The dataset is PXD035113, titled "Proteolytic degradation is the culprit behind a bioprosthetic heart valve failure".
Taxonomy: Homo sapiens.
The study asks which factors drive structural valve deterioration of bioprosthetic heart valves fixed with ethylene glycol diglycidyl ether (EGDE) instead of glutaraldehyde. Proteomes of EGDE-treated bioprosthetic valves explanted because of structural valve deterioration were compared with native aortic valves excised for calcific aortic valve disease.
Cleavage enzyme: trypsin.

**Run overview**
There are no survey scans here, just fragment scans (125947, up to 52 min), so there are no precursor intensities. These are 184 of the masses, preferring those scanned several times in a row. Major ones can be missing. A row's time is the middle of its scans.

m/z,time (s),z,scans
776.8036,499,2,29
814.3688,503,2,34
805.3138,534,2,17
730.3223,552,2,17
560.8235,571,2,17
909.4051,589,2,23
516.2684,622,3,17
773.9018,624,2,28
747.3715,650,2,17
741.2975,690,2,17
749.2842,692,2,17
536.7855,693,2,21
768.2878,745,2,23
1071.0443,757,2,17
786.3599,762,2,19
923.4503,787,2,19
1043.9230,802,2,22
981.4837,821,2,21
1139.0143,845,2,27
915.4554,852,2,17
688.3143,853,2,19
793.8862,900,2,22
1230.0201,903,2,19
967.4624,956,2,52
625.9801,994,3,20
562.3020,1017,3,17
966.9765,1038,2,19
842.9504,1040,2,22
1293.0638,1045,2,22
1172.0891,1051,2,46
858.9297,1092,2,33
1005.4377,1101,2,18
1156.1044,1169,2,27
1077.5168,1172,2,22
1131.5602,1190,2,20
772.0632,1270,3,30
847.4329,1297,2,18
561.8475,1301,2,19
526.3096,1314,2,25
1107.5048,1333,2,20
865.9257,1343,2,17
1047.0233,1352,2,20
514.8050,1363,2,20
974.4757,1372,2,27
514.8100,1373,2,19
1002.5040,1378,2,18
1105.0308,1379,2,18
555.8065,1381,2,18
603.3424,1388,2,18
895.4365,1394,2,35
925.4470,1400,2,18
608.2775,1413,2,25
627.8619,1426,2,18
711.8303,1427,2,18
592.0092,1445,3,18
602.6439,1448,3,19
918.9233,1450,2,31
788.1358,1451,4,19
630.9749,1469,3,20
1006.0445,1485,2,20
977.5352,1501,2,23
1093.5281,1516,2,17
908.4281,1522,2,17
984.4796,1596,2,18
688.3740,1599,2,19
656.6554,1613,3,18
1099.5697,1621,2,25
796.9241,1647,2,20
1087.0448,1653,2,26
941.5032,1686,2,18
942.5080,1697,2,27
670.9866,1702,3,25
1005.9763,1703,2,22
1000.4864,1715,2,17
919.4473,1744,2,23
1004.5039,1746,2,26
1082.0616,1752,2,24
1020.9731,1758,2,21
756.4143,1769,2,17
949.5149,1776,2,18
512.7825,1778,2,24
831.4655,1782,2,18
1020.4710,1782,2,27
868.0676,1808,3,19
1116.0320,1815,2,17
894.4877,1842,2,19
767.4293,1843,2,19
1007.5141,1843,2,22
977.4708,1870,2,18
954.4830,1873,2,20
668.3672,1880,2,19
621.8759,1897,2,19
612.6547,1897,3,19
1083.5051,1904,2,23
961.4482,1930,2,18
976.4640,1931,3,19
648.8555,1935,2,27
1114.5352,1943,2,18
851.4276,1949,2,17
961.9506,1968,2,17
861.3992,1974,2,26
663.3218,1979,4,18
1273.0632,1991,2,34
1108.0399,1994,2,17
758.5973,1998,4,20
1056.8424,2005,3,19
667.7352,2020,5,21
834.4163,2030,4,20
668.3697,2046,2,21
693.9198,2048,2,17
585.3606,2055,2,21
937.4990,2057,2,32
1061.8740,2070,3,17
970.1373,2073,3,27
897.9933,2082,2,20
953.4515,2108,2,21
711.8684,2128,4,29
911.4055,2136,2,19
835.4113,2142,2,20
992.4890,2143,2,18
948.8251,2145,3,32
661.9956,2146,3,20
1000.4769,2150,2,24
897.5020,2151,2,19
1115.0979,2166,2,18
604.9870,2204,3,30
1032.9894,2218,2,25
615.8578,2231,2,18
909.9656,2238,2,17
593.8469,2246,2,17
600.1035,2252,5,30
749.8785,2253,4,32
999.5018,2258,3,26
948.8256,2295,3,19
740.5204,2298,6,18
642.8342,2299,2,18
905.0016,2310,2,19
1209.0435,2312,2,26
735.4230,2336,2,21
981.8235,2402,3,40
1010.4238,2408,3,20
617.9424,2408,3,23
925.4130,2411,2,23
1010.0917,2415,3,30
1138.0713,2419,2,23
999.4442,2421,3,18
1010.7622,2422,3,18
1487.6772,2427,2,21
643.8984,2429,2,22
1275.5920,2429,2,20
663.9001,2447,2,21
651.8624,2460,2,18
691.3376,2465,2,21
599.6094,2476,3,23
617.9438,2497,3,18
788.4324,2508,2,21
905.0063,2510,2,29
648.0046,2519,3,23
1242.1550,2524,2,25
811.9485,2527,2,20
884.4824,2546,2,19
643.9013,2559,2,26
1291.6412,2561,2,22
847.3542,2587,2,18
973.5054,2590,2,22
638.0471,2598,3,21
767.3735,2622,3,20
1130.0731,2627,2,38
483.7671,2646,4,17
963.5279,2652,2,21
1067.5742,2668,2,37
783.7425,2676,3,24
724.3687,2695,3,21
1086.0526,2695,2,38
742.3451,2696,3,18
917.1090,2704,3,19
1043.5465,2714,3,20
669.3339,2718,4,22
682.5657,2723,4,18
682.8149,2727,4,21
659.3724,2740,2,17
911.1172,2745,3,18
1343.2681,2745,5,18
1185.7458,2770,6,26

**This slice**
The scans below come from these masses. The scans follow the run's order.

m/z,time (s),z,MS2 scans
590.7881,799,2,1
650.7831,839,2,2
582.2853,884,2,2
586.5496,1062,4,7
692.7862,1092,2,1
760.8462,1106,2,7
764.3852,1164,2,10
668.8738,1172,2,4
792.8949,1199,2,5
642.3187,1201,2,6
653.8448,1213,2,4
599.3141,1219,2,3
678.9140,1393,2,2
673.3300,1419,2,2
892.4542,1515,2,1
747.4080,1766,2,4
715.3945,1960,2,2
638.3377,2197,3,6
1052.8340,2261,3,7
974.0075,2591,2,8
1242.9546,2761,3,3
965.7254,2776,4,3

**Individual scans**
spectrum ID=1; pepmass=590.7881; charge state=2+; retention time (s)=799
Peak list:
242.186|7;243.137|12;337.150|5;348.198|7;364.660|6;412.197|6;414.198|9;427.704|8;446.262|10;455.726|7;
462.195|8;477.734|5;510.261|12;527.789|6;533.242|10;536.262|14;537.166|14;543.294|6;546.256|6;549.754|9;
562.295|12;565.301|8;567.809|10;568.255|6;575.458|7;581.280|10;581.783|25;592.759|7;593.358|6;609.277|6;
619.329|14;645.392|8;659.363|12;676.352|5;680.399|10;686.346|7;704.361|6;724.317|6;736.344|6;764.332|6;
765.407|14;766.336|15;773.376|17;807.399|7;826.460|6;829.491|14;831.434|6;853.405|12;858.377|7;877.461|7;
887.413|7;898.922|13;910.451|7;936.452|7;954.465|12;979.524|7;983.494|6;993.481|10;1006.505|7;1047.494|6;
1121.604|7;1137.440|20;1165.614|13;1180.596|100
Leading candidate: [Carbamidomethyl]-NVHSGSTFFK
Confidence: 35%
Other possibilities: something else (65%)
Peak assignments:
455.726  y_8²⁺
581.783  parent-H2O²⁺
686.346  y_6
773.376  y_7
887.413  b_8
910.451  y_8

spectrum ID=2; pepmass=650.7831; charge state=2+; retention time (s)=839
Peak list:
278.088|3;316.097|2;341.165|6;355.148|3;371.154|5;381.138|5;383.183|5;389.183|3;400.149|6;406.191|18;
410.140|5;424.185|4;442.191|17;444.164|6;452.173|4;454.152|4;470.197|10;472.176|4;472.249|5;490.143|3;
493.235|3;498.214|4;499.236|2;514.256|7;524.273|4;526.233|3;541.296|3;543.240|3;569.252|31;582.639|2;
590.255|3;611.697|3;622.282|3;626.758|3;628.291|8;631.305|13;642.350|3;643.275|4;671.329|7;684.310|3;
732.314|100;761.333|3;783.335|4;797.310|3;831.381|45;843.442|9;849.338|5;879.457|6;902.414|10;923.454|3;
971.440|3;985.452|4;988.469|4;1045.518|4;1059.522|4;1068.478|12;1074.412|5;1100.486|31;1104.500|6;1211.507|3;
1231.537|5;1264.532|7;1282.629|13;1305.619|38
Leading candidate: AEDT[Dehydrated]AVYYC[Carbamidomethyl]AR
Confidence: 85%
Other possibilities: something else (15%)
Peak assignments:
381.138  b_4-H2O
406.191  y_3
442.191  a_5
452.173  b_5-H2O
470.197  b_5
493.235  y_8²⁺
569.252  b_6
732.314  b_7
831.381  y_6
902.414  y_7
985.452  y_8
1100.486  y_9
1211.507  y_10-H2O

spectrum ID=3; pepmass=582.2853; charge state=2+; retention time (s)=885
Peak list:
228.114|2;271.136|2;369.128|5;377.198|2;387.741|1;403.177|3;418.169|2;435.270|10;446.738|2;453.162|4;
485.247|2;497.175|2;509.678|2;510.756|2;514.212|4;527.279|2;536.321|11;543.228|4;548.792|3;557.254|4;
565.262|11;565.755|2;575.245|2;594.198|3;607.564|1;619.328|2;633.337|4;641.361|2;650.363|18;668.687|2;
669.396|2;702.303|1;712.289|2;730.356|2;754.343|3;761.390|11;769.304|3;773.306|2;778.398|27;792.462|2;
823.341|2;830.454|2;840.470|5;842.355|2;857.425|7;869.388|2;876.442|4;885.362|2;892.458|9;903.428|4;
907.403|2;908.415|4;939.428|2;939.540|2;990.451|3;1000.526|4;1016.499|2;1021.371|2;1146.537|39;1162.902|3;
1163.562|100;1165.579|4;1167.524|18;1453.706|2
Leading candidate: C[Carbamidomethyl]KNQ[Ammonia-loss]NTFLR
Confidence: 60%
Other possibilities: C[Carbamidomethyl]KN[Ammonia-loss]QNTFLR (5%); something else (35%)
Peak assignments (best match):
403.177  b_3
435.270  y_3
497.175  b_4-NH3
514.212  b_4
536.321  y_4
633.337  y_5-NH3
650.363  y_5
761.390  y_6
857.425  y_7-H2O
1163.562  parent

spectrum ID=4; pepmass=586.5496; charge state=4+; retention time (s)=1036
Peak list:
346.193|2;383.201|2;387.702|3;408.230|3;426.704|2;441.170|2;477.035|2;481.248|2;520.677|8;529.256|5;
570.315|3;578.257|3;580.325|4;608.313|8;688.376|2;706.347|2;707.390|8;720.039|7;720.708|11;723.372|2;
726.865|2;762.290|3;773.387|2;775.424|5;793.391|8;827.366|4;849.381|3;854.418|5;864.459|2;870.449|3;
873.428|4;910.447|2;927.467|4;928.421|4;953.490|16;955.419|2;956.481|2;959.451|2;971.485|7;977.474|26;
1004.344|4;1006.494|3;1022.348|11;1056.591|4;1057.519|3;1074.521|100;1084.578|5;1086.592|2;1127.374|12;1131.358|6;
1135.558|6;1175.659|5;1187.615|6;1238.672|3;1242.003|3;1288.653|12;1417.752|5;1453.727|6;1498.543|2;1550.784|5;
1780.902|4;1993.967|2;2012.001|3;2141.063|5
Leading candidate: GQPREPQVYTLPPSREEMTK
Confidence: 90%
Peak assignments:
383.201  int PRE
529.256  y_9-NH3²⁺
608.313  int PREPQ
720.039  y_18³⁺
723.372  b_13-H2O²⁺
793.391  b_7
959.451  y_8-H2O
977.474  y_8
1057.519  y_9-NH3
1074.521  y_9
1187.615  y_10
1288.653  y_11
1550.784  b_14
2141.063  y_18-NH3

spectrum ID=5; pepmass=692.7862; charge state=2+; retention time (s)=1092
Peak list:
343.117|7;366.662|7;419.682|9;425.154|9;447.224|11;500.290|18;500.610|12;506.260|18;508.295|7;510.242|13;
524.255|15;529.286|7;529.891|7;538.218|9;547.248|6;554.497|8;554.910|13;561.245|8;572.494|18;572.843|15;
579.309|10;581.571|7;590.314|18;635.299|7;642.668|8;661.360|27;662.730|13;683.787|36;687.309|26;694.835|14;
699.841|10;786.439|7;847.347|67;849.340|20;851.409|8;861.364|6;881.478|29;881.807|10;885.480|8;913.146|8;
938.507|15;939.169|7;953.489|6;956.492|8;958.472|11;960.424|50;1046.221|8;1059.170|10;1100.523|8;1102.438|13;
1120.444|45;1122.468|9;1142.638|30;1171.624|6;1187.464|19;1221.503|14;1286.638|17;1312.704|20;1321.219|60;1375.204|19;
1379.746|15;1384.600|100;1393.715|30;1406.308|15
Leading candidate: YTC[Carbamidomethyl]IC[Carbamidomethyl]YEGYR
Confidence: 99%
Peak assignments:
425.154  b_3
524.255  y_4
683.787  parent-H2O²⁺
687.309  y_5
847.347  y_6
960.424  y_7
1102.438  y_8-H2O
1120.444  y_8
1221.503  y_9

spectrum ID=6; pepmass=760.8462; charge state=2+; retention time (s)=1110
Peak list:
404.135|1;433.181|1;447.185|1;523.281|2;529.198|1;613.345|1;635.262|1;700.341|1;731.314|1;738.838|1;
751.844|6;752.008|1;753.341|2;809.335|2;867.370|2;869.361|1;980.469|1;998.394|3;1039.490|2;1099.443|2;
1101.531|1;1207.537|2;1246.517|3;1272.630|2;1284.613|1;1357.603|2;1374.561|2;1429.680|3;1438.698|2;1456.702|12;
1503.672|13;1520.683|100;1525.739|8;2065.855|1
Leading candidate: M[Oxidation]REW[Oxidation]FSETFQK
Confidence: 40%
Other possibilities: something else (60%)
Peak assignments:
433.181  b_3
523.281  y_4
635.262  b_4
751.844  parent-H2O²⁺
869.361  b_6
998.394  b_7
1099.443  b_8
1246.517  b_9
1374.561  b_10

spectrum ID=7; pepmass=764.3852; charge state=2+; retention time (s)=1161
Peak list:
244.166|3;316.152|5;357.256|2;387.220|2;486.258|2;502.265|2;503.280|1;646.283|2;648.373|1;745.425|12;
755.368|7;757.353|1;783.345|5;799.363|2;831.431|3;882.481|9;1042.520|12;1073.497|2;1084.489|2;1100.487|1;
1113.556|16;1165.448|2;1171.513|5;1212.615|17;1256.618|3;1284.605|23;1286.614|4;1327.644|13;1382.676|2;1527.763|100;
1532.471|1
Leading candidate: SIDVAC[Carbamidomethyl]HPGYALPK
Confidence: 99%
Peak assignments:
244.166  y_2
316.152  b_3
357.256  y_3
486.258  b_5
502.265  int PGYAL
646.283  b_6
648.373  y_6
745.425  y_7
755.368  parent-H2O²⁺
783.345  b_7
882.481  y_8
1042.520  y_9
1100.487  b_10
1113.556  y_10
1171.513  b_11
1212.615  y_11
1256.618  a_12
1284.605  b_12
1327.644  y_12
1527.763  parent

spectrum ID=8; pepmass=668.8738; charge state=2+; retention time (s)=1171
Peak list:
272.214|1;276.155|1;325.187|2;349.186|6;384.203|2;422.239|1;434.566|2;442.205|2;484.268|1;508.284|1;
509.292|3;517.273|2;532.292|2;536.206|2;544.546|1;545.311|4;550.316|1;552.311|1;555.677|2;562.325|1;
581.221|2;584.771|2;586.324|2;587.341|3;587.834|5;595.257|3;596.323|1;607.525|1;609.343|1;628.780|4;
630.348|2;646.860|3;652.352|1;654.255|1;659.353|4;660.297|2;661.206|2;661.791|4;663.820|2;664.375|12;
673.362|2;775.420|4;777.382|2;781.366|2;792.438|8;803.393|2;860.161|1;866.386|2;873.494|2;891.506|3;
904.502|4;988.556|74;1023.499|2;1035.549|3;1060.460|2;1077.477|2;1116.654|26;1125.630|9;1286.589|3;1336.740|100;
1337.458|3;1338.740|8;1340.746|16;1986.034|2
Leading candidate: YGKPVQGVAYVR
Confidence: 99%
Peak assignments:
325.187  int PVQ
349.186  b_3
508.284  y_4
532.292  b_10²⁺
545.311  b_5
550.316  y_10-NH3²⁺
552.311  int PVQGVA
587.341  y_11²⁺
664.375  y_6
673.362  b_6
775.420  y_7-NH3
792.438  y_7
891.506  y_8
988.556  y_9
1116.654  y_10
1336.740  parent

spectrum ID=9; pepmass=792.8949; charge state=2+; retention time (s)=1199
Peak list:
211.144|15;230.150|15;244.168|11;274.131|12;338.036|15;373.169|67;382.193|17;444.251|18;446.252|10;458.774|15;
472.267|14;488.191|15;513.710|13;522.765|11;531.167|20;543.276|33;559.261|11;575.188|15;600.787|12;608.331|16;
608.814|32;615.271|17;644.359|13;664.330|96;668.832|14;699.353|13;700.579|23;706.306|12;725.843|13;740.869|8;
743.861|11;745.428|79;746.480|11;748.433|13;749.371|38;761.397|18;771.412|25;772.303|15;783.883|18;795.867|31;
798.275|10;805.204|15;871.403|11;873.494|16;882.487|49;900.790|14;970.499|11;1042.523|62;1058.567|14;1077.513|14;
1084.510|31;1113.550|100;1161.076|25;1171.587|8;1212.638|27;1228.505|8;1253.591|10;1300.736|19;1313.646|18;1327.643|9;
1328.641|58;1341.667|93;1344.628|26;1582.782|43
Leading candidate: unknown

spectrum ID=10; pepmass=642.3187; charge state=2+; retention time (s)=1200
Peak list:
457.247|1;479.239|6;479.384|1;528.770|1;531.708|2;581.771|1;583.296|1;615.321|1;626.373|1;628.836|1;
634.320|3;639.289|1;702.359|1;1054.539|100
Leading candidate: TQPPSASGTPGQR
Confidence: 90%
Peak assignments:
457.247  y_4
479.239  y_10²⁺
615.321  y_6
702.359  y_7
1054.539  y_11

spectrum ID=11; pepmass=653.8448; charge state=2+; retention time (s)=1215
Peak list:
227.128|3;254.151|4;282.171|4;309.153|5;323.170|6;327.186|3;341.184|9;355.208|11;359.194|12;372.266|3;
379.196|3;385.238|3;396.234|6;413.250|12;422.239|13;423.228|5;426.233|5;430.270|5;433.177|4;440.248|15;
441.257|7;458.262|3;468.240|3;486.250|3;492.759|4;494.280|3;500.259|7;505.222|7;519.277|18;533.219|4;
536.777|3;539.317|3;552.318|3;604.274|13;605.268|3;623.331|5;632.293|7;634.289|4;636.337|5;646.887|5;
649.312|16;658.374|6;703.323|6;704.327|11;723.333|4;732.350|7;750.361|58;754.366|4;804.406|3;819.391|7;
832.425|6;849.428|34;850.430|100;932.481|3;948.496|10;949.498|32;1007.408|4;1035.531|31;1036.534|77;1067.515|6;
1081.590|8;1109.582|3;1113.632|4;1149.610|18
Leading candidate: GTLSVVTMYHAK
Confidence: 98%
Peak assignments:
254.151  b_3-H2O
341.184  b_4-H2O
355.208  y_3
359.194  b_4
440.248  b_5-H2O
458.262  b_5
500.259  y_4-H2O
533.219  int TMYH
539.317  b_6-H2O
632.293  y_5-NH3
649.312  y_5
658.374  b_7
732.350  y_6-H2O
750.361  y_6
849.428  y_7
948.496  y_8
1035.531  y_9

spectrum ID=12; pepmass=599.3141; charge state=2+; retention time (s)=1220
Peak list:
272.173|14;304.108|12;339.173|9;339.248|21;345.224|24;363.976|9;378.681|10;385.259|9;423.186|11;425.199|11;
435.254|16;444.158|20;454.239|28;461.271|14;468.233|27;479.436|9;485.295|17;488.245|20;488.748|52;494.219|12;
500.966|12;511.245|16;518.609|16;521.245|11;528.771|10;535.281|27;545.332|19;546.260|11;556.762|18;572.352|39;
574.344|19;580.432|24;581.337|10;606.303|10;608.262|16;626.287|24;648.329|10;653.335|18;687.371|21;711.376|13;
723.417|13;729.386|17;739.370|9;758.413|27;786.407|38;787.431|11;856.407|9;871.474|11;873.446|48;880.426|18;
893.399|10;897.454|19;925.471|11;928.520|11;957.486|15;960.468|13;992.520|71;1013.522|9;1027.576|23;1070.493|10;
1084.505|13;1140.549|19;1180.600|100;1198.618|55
Leading candidate: QAVDPDIGINR
Confidence: 25%
Other possibilities: something else (75%)
Peak assignments:
494.219  b_5-NH3
511.245  b_5
535.281  y_10²⁺
572.352  y_5
608.262  b_6-H2O
626.287  b_6
687.371  y_6
739.370  b_7

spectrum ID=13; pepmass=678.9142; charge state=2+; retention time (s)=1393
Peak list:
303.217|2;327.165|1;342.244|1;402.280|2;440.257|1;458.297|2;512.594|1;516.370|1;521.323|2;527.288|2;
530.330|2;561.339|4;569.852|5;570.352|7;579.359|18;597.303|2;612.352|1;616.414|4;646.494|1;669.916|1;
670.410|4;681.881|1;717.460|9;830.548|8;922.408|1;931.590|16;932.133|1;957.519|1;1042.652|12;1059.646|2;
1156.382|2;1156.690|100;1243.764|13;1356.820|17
Leading candidate: LSPQTLTTIVKR
Confidence: 99%
Peak assignments:
303.217  y_2
327.165  int PQT
402.280  y_3
521.323  y_9-H2O²⁺
527.288  b_5
530.330  y_9²⁺
569.852  y_10-H2O²⁺
570.352  y_10-NH3²⁺
616.414  y_5
669.916  parent-H2O²⁺
670.410  parent-NH3²⁺
717.460  y_6
830.548  y_7
931.590  y_8
1059.646  y_9
1156.690  y_10
1356.820  parent

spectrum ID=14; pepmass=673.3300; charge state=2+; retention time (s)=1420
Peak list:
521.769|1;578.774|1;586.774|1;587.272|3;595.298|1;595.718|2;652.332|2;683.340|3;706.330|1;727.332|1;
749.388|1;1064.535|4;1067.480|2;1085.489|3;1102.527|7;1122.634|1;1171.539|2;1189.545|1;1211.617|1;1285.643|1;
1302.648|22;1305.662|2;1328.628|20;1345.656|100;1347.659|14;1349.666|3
Leading candidate: [Carbamyl]-LSPLGEEMRDR
Confidence: 35%
Other possibilities: something else (65%)
Peak assignments:
586.774  y_10-NH3²⁺
706.330  y_5
1085.489  y_9-NH3
1102.527  y_9
1171.539  b_10
1189.545  y_10
1345.656  parent

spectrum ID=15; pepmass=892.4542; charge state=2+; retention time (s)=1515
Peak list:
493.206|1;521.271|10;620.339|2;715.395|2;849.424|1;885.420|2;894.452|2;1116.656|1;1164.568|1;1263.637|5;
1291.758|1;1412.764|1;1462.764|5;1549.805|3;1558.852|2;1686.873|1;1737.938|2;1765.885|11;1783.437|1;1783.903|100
Leading candidate: PHSPIVEEFQVPYNK
Confidence: 90%
Peak assignments:
521.271  y_4
620.339  y_5
1164.568  b_10
1263.637  b_11
1462.764  y_12
1549.805  y_13
1783.903  parent

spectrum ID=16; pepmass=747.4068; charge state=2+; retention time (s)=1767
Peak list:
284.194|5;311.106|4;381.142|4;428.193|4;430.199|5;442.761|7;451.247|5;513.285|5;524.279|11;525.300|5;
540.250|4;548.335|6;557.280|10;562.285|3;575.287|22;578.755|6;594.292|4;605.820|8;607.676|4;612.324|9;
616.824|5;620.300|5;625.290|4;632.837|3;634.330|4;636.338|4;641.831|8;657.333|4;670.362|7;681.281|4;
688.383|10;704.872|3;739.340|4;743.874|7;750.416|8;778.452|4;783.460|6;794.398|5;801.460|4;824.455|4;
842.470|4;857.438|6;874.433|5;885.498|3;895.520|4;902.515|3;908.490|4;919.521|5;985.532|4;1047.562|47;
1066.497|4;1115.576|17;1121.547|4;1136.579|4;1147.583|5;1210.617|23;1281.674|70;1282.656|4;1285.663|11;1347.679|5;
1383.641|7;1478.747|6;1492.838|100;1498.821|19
Leading candidate: LVAYYT[Dehydrated]LIGASGQR
Confidence: 30%
Other possibilities: something else (70%)
Peak assignments:
284.194  b_3
430.199  y_4-NH3
524.279  y_10²⁺
557.280  y_6-H2O
575.287  y_6
605.820  y_11²⁺
670.362  y_7-H2O
688.383  y_7
783.460  y_8-H2O
801.460  y_8
919.521  b_8
1047.562  y_10
1210.617  y_11
1281.674  y_12

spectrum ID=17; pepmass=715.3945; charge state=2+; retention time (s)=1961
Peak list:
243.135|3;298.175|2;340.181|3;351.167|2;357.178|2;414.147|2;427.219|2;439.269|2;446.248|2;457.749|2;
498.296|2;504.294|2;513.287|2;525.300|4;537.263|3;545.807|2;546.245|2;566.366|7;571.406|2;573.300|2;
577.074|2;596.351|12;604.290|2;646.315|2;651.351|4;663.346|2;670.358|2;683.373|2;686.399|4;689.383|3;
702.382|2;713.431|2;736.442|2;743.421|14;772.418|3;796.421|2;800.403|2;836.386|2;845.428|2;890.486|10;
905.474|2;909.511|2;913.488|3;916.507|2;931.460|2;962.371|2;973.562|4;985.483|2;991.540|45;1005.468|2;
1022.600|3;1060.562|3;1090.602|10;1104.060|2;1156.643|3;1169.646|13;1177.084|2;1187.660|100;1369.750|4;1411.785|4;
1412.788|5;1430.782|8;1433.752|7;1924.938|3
Leading candidate: ELPVTFFAHLQK
Confidence: 99%
Peak assignments:
243.135  b_2
298.175  int PVT
340.181  b_3
545.807  y_9²⁺
596.351  y_5
663.346  int PVTFFA
743.421  y_6
890.486  y_7
905.474  b_8
991.540  y_8
1090.602  y_9
1169.646  y_10-H2O
1187.660  y_10

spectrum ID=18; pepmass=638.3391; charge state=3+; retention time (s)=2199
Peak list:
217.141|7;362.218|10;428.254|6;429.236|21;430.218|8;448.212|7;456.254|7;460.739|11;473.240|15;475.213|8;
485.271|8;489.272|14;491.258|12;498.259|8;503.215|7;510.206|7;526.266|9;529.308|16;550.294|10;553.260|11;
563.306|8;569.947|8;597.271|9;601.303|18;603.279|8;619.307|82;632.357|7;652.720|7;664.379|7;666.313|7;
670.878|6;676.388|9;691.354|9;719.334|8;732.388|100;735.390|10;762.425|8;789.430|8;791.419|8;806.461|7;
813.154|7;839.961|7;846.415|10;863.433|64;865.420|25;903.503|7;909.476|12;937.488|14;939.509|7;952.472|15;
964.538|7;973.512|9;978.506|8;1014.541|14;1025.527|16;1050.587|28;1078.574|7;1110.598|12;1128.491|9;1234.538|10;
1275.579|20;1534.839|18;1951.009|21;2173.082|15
Leading candidate: [Carbamidomethyl]-FNKPFVFLMIEQNTK
Confidence: 25%
Other possibilities: FNK[Carbamidomethyl]PFVFLMIEQNTK (15%); something else (60%)
Peak assignments (best match):
460.739  b_7-NH3²⁺
473.240  y_4-NH3
601.303  y_5-H2O
619.307  y_5
691.354  b_5
732.388  y_6
735.390  int PFVFLM
789.430  y_13-NH3²⁺
846.415  y_7-NH3
863.433  y_7
937.488  b_7
1050.587  b_8

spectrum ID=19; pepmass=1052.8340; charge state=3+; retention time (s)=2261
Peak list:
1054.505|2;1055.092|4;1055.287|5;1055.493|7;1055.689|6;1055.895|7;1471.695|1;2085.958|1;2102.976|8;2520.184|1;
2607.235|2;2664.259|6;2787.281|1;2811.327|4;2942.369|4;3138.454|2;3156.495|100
Leading candidate: TLMFGSYLDDEKNWGLSFYADKPETTK
Confidence: 60%
Other possibilities: something else (40%)
Peak assignments:
1471.695  y_25²⁺
2520.184  y_21
2607.235  y_22
2664.259  y_23
2811.327  y_24
2942.369  y_25
3156.495  parent

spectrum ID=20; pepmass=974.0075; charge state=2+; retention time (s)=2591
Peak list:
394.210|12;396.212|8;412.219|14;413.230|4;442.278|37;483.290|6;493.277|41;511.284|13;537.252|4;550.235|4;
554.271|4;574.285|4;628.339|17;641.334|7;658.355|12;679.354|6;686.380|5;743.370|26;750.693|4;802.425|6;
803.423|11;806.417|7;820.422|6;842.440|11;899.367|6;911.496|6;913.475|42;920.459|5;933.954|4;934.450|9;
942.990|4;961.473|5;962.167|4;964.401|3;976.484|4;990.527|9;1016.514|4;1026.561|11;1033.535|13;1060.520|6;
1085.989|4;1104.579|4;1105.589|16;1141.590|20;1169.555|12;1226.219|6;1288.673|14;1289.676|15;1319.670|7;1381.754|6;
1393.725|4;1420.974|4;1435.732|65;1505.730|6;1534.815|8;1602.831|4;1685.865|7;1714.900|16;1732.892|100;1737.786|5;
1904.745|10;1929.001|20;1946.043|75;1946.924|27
Leading candidate: VNPTVFFDIAVDGEPLGR isolated at M+1
Confidence: 90%
Peak assignments:
394.210  b_4-H2O
412.219  b_4
442.278  y_4
483.290  a_5
493.277  b_5-H2O
511.284  b_5
628.339  y_6
641.334  b_6-NH3
658.355  b_6
743.370  y_7
842.440  y_8
913.475  y_9
920.459  b_8
1016.514  b_9-NH3
1026.561  y_10
1033.535  b_9
1104.579  b_10
1105.589  b_10+i
1141.590  y_11
1288.673  y_12
1289.676  y_12+i
1435.732  y_13
1534.815  y_14
1714.900  b_16
1732.892  y_16

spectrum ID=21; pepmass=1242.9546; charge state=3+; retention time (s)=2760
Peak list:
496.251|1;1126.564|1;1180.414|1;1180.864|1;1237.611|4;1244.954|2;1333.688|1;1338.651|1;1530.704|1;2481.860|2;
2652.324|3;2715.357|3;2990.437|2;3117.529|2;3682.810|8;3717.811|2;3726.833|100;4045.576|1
Leading candidate: VFDEFKPLVEEPQNLIK[Carbamyl]QNC[Carbamidomethyl]ELFEQLGEYK
Confidence: 25%
Other possibilities: [Carbamyl]-VFDEFKPLVEEPQNLIKQNC[Carbamidomethyl]ELFEQLGEYK (10%); something else (65%)
Peak assignments (best match):
1126.564  y_9
1237.611  y_10-H2O
1333.688  b_11
2990.437  b_24
3726.833  parent

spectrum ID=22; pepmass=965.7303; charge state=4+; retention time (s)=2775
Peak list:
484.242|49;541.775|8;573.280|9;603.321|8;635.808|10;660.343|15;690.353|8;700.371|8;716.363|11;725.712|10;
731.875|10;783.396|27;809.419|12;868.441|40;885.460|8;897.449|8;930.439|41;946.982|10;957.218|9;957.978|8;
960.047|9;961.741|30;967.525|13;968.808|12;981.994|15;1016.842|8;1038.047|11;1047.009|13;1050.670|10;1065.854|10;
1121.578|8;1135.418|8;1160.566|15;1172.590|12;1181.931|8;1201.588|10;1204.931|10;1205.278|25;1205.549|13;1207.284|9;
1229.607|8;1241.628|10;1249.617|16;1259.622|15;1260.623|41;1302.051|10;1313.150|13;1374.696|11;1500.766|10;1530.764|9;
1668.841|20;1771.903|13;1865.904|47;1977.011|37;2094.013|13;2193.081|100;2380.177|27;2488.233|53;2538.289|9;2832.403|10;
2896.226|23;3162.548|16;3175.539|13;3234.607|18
Leading candidate: VMAVDALASSHPLSTP[Oxidation]ASEIN[Ammonia-loss]TPAQISELFDAISYSK
Confidence: 30%
Other possibilities: something else (70%)
Peak assignments:
484.242  y_4
541.775  b_11²⁺
690.353  b_14²⁺
700.371  b_7
731.875  b_15-H2O²⁺
783.396  y_7
885.460  y_16²⁺
930.439  y_8
981.994  y_18-NH3²⁺
1172.590  y_10
1241.628  y_11-H2O
1259.622  y_11
1500.766  y_13
1530.764  b_30-NH3²⁺
1668.841  y_15
2380.177  y_22
2488.233  b_25
3175.539  b_31-NH3

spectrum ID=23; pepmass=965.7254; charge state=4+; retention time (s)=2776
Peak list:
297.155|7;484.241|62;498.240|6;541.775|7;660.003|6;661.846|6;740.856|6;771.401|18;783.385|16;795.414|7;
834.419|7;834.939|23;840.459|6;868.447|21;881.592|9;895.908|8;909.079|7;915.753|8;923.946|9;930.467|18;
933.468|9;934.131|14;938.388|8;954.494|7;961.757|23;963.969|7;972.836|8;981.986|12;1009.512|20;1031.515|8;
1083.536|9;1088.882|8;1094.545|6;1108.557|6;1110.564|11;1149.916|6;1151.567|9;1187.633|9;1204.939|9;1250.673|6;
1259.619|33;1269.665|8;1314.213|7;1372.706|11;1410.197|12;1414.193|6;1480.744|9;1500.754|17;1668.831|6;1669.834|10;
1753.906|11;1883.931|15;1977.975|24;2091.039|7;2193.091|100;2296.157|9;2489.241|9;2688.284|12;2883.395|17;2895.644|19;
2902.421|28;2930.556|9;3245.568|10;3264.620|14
Leading candidate: unidentified

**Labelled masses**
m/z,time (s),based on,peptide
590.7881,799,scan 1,[Carbamidomethyl]-NVHSGSTFFK (only a guess)
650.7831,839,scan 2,AEDT[Dehydrated]AVYYC[Carbamidomethyl]AR
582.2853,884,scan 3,C[Carbamidomethyl]KNQ[Ammonia-loss]NTFLR (uncertain)
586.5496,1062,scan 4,GQPREPQVYTLPPSREEMTK
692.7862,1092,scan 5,YTC[Carbamidomethyl]IC[Carbamidomethyl]YEGYR
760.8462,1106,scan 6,M[Oxidation]REW[Oxidation]FSETFQK (only a guess)
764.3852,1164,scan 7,SIDVAC[Carbamidomethyl]HPGYALPK
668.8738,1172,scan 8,YGKPVQGVAYVR
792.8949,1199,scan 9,unknown
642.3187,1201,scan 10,TQPPSASGTPGQR
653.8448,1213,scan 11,GTLSVVTMYHAK
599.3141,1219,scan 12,QAVDPDIGINR (only a guess)
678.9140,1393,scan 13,LSPQTLTTIVKR
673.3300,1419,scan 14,[Carbamyl]-LSPLGEEMRDR (only a guess)
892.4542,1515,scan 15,PHSPIVEEFQVPYNK
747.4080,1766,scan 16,LVAYYT[Dehydrated]LIGASGQR (only a guess)
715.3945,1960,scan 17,ELPVTFFAHLQK
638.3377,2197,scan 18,[Carbamidomethyl]-FNKPFVFLMIEQNTK (only a guess)
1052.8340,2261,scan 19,TLMFGSYLDDEKNWGLSFYADKPETTK (uncertain)
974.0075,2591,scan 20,VNPTVFFDIAVDGEPLGR isolated at M+1
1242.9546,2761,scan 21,VFDEFKPLVEEPQNLIK[Carbamyl]QNC[Carbamidomethyl]ELFEQLGEYK (only a guess)
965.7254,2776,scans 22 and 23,VMAVDALASSHPLSTP[Oxidation]ASEIN[Ammonia-loss]TPAQISELFDAISYSK (only a guess)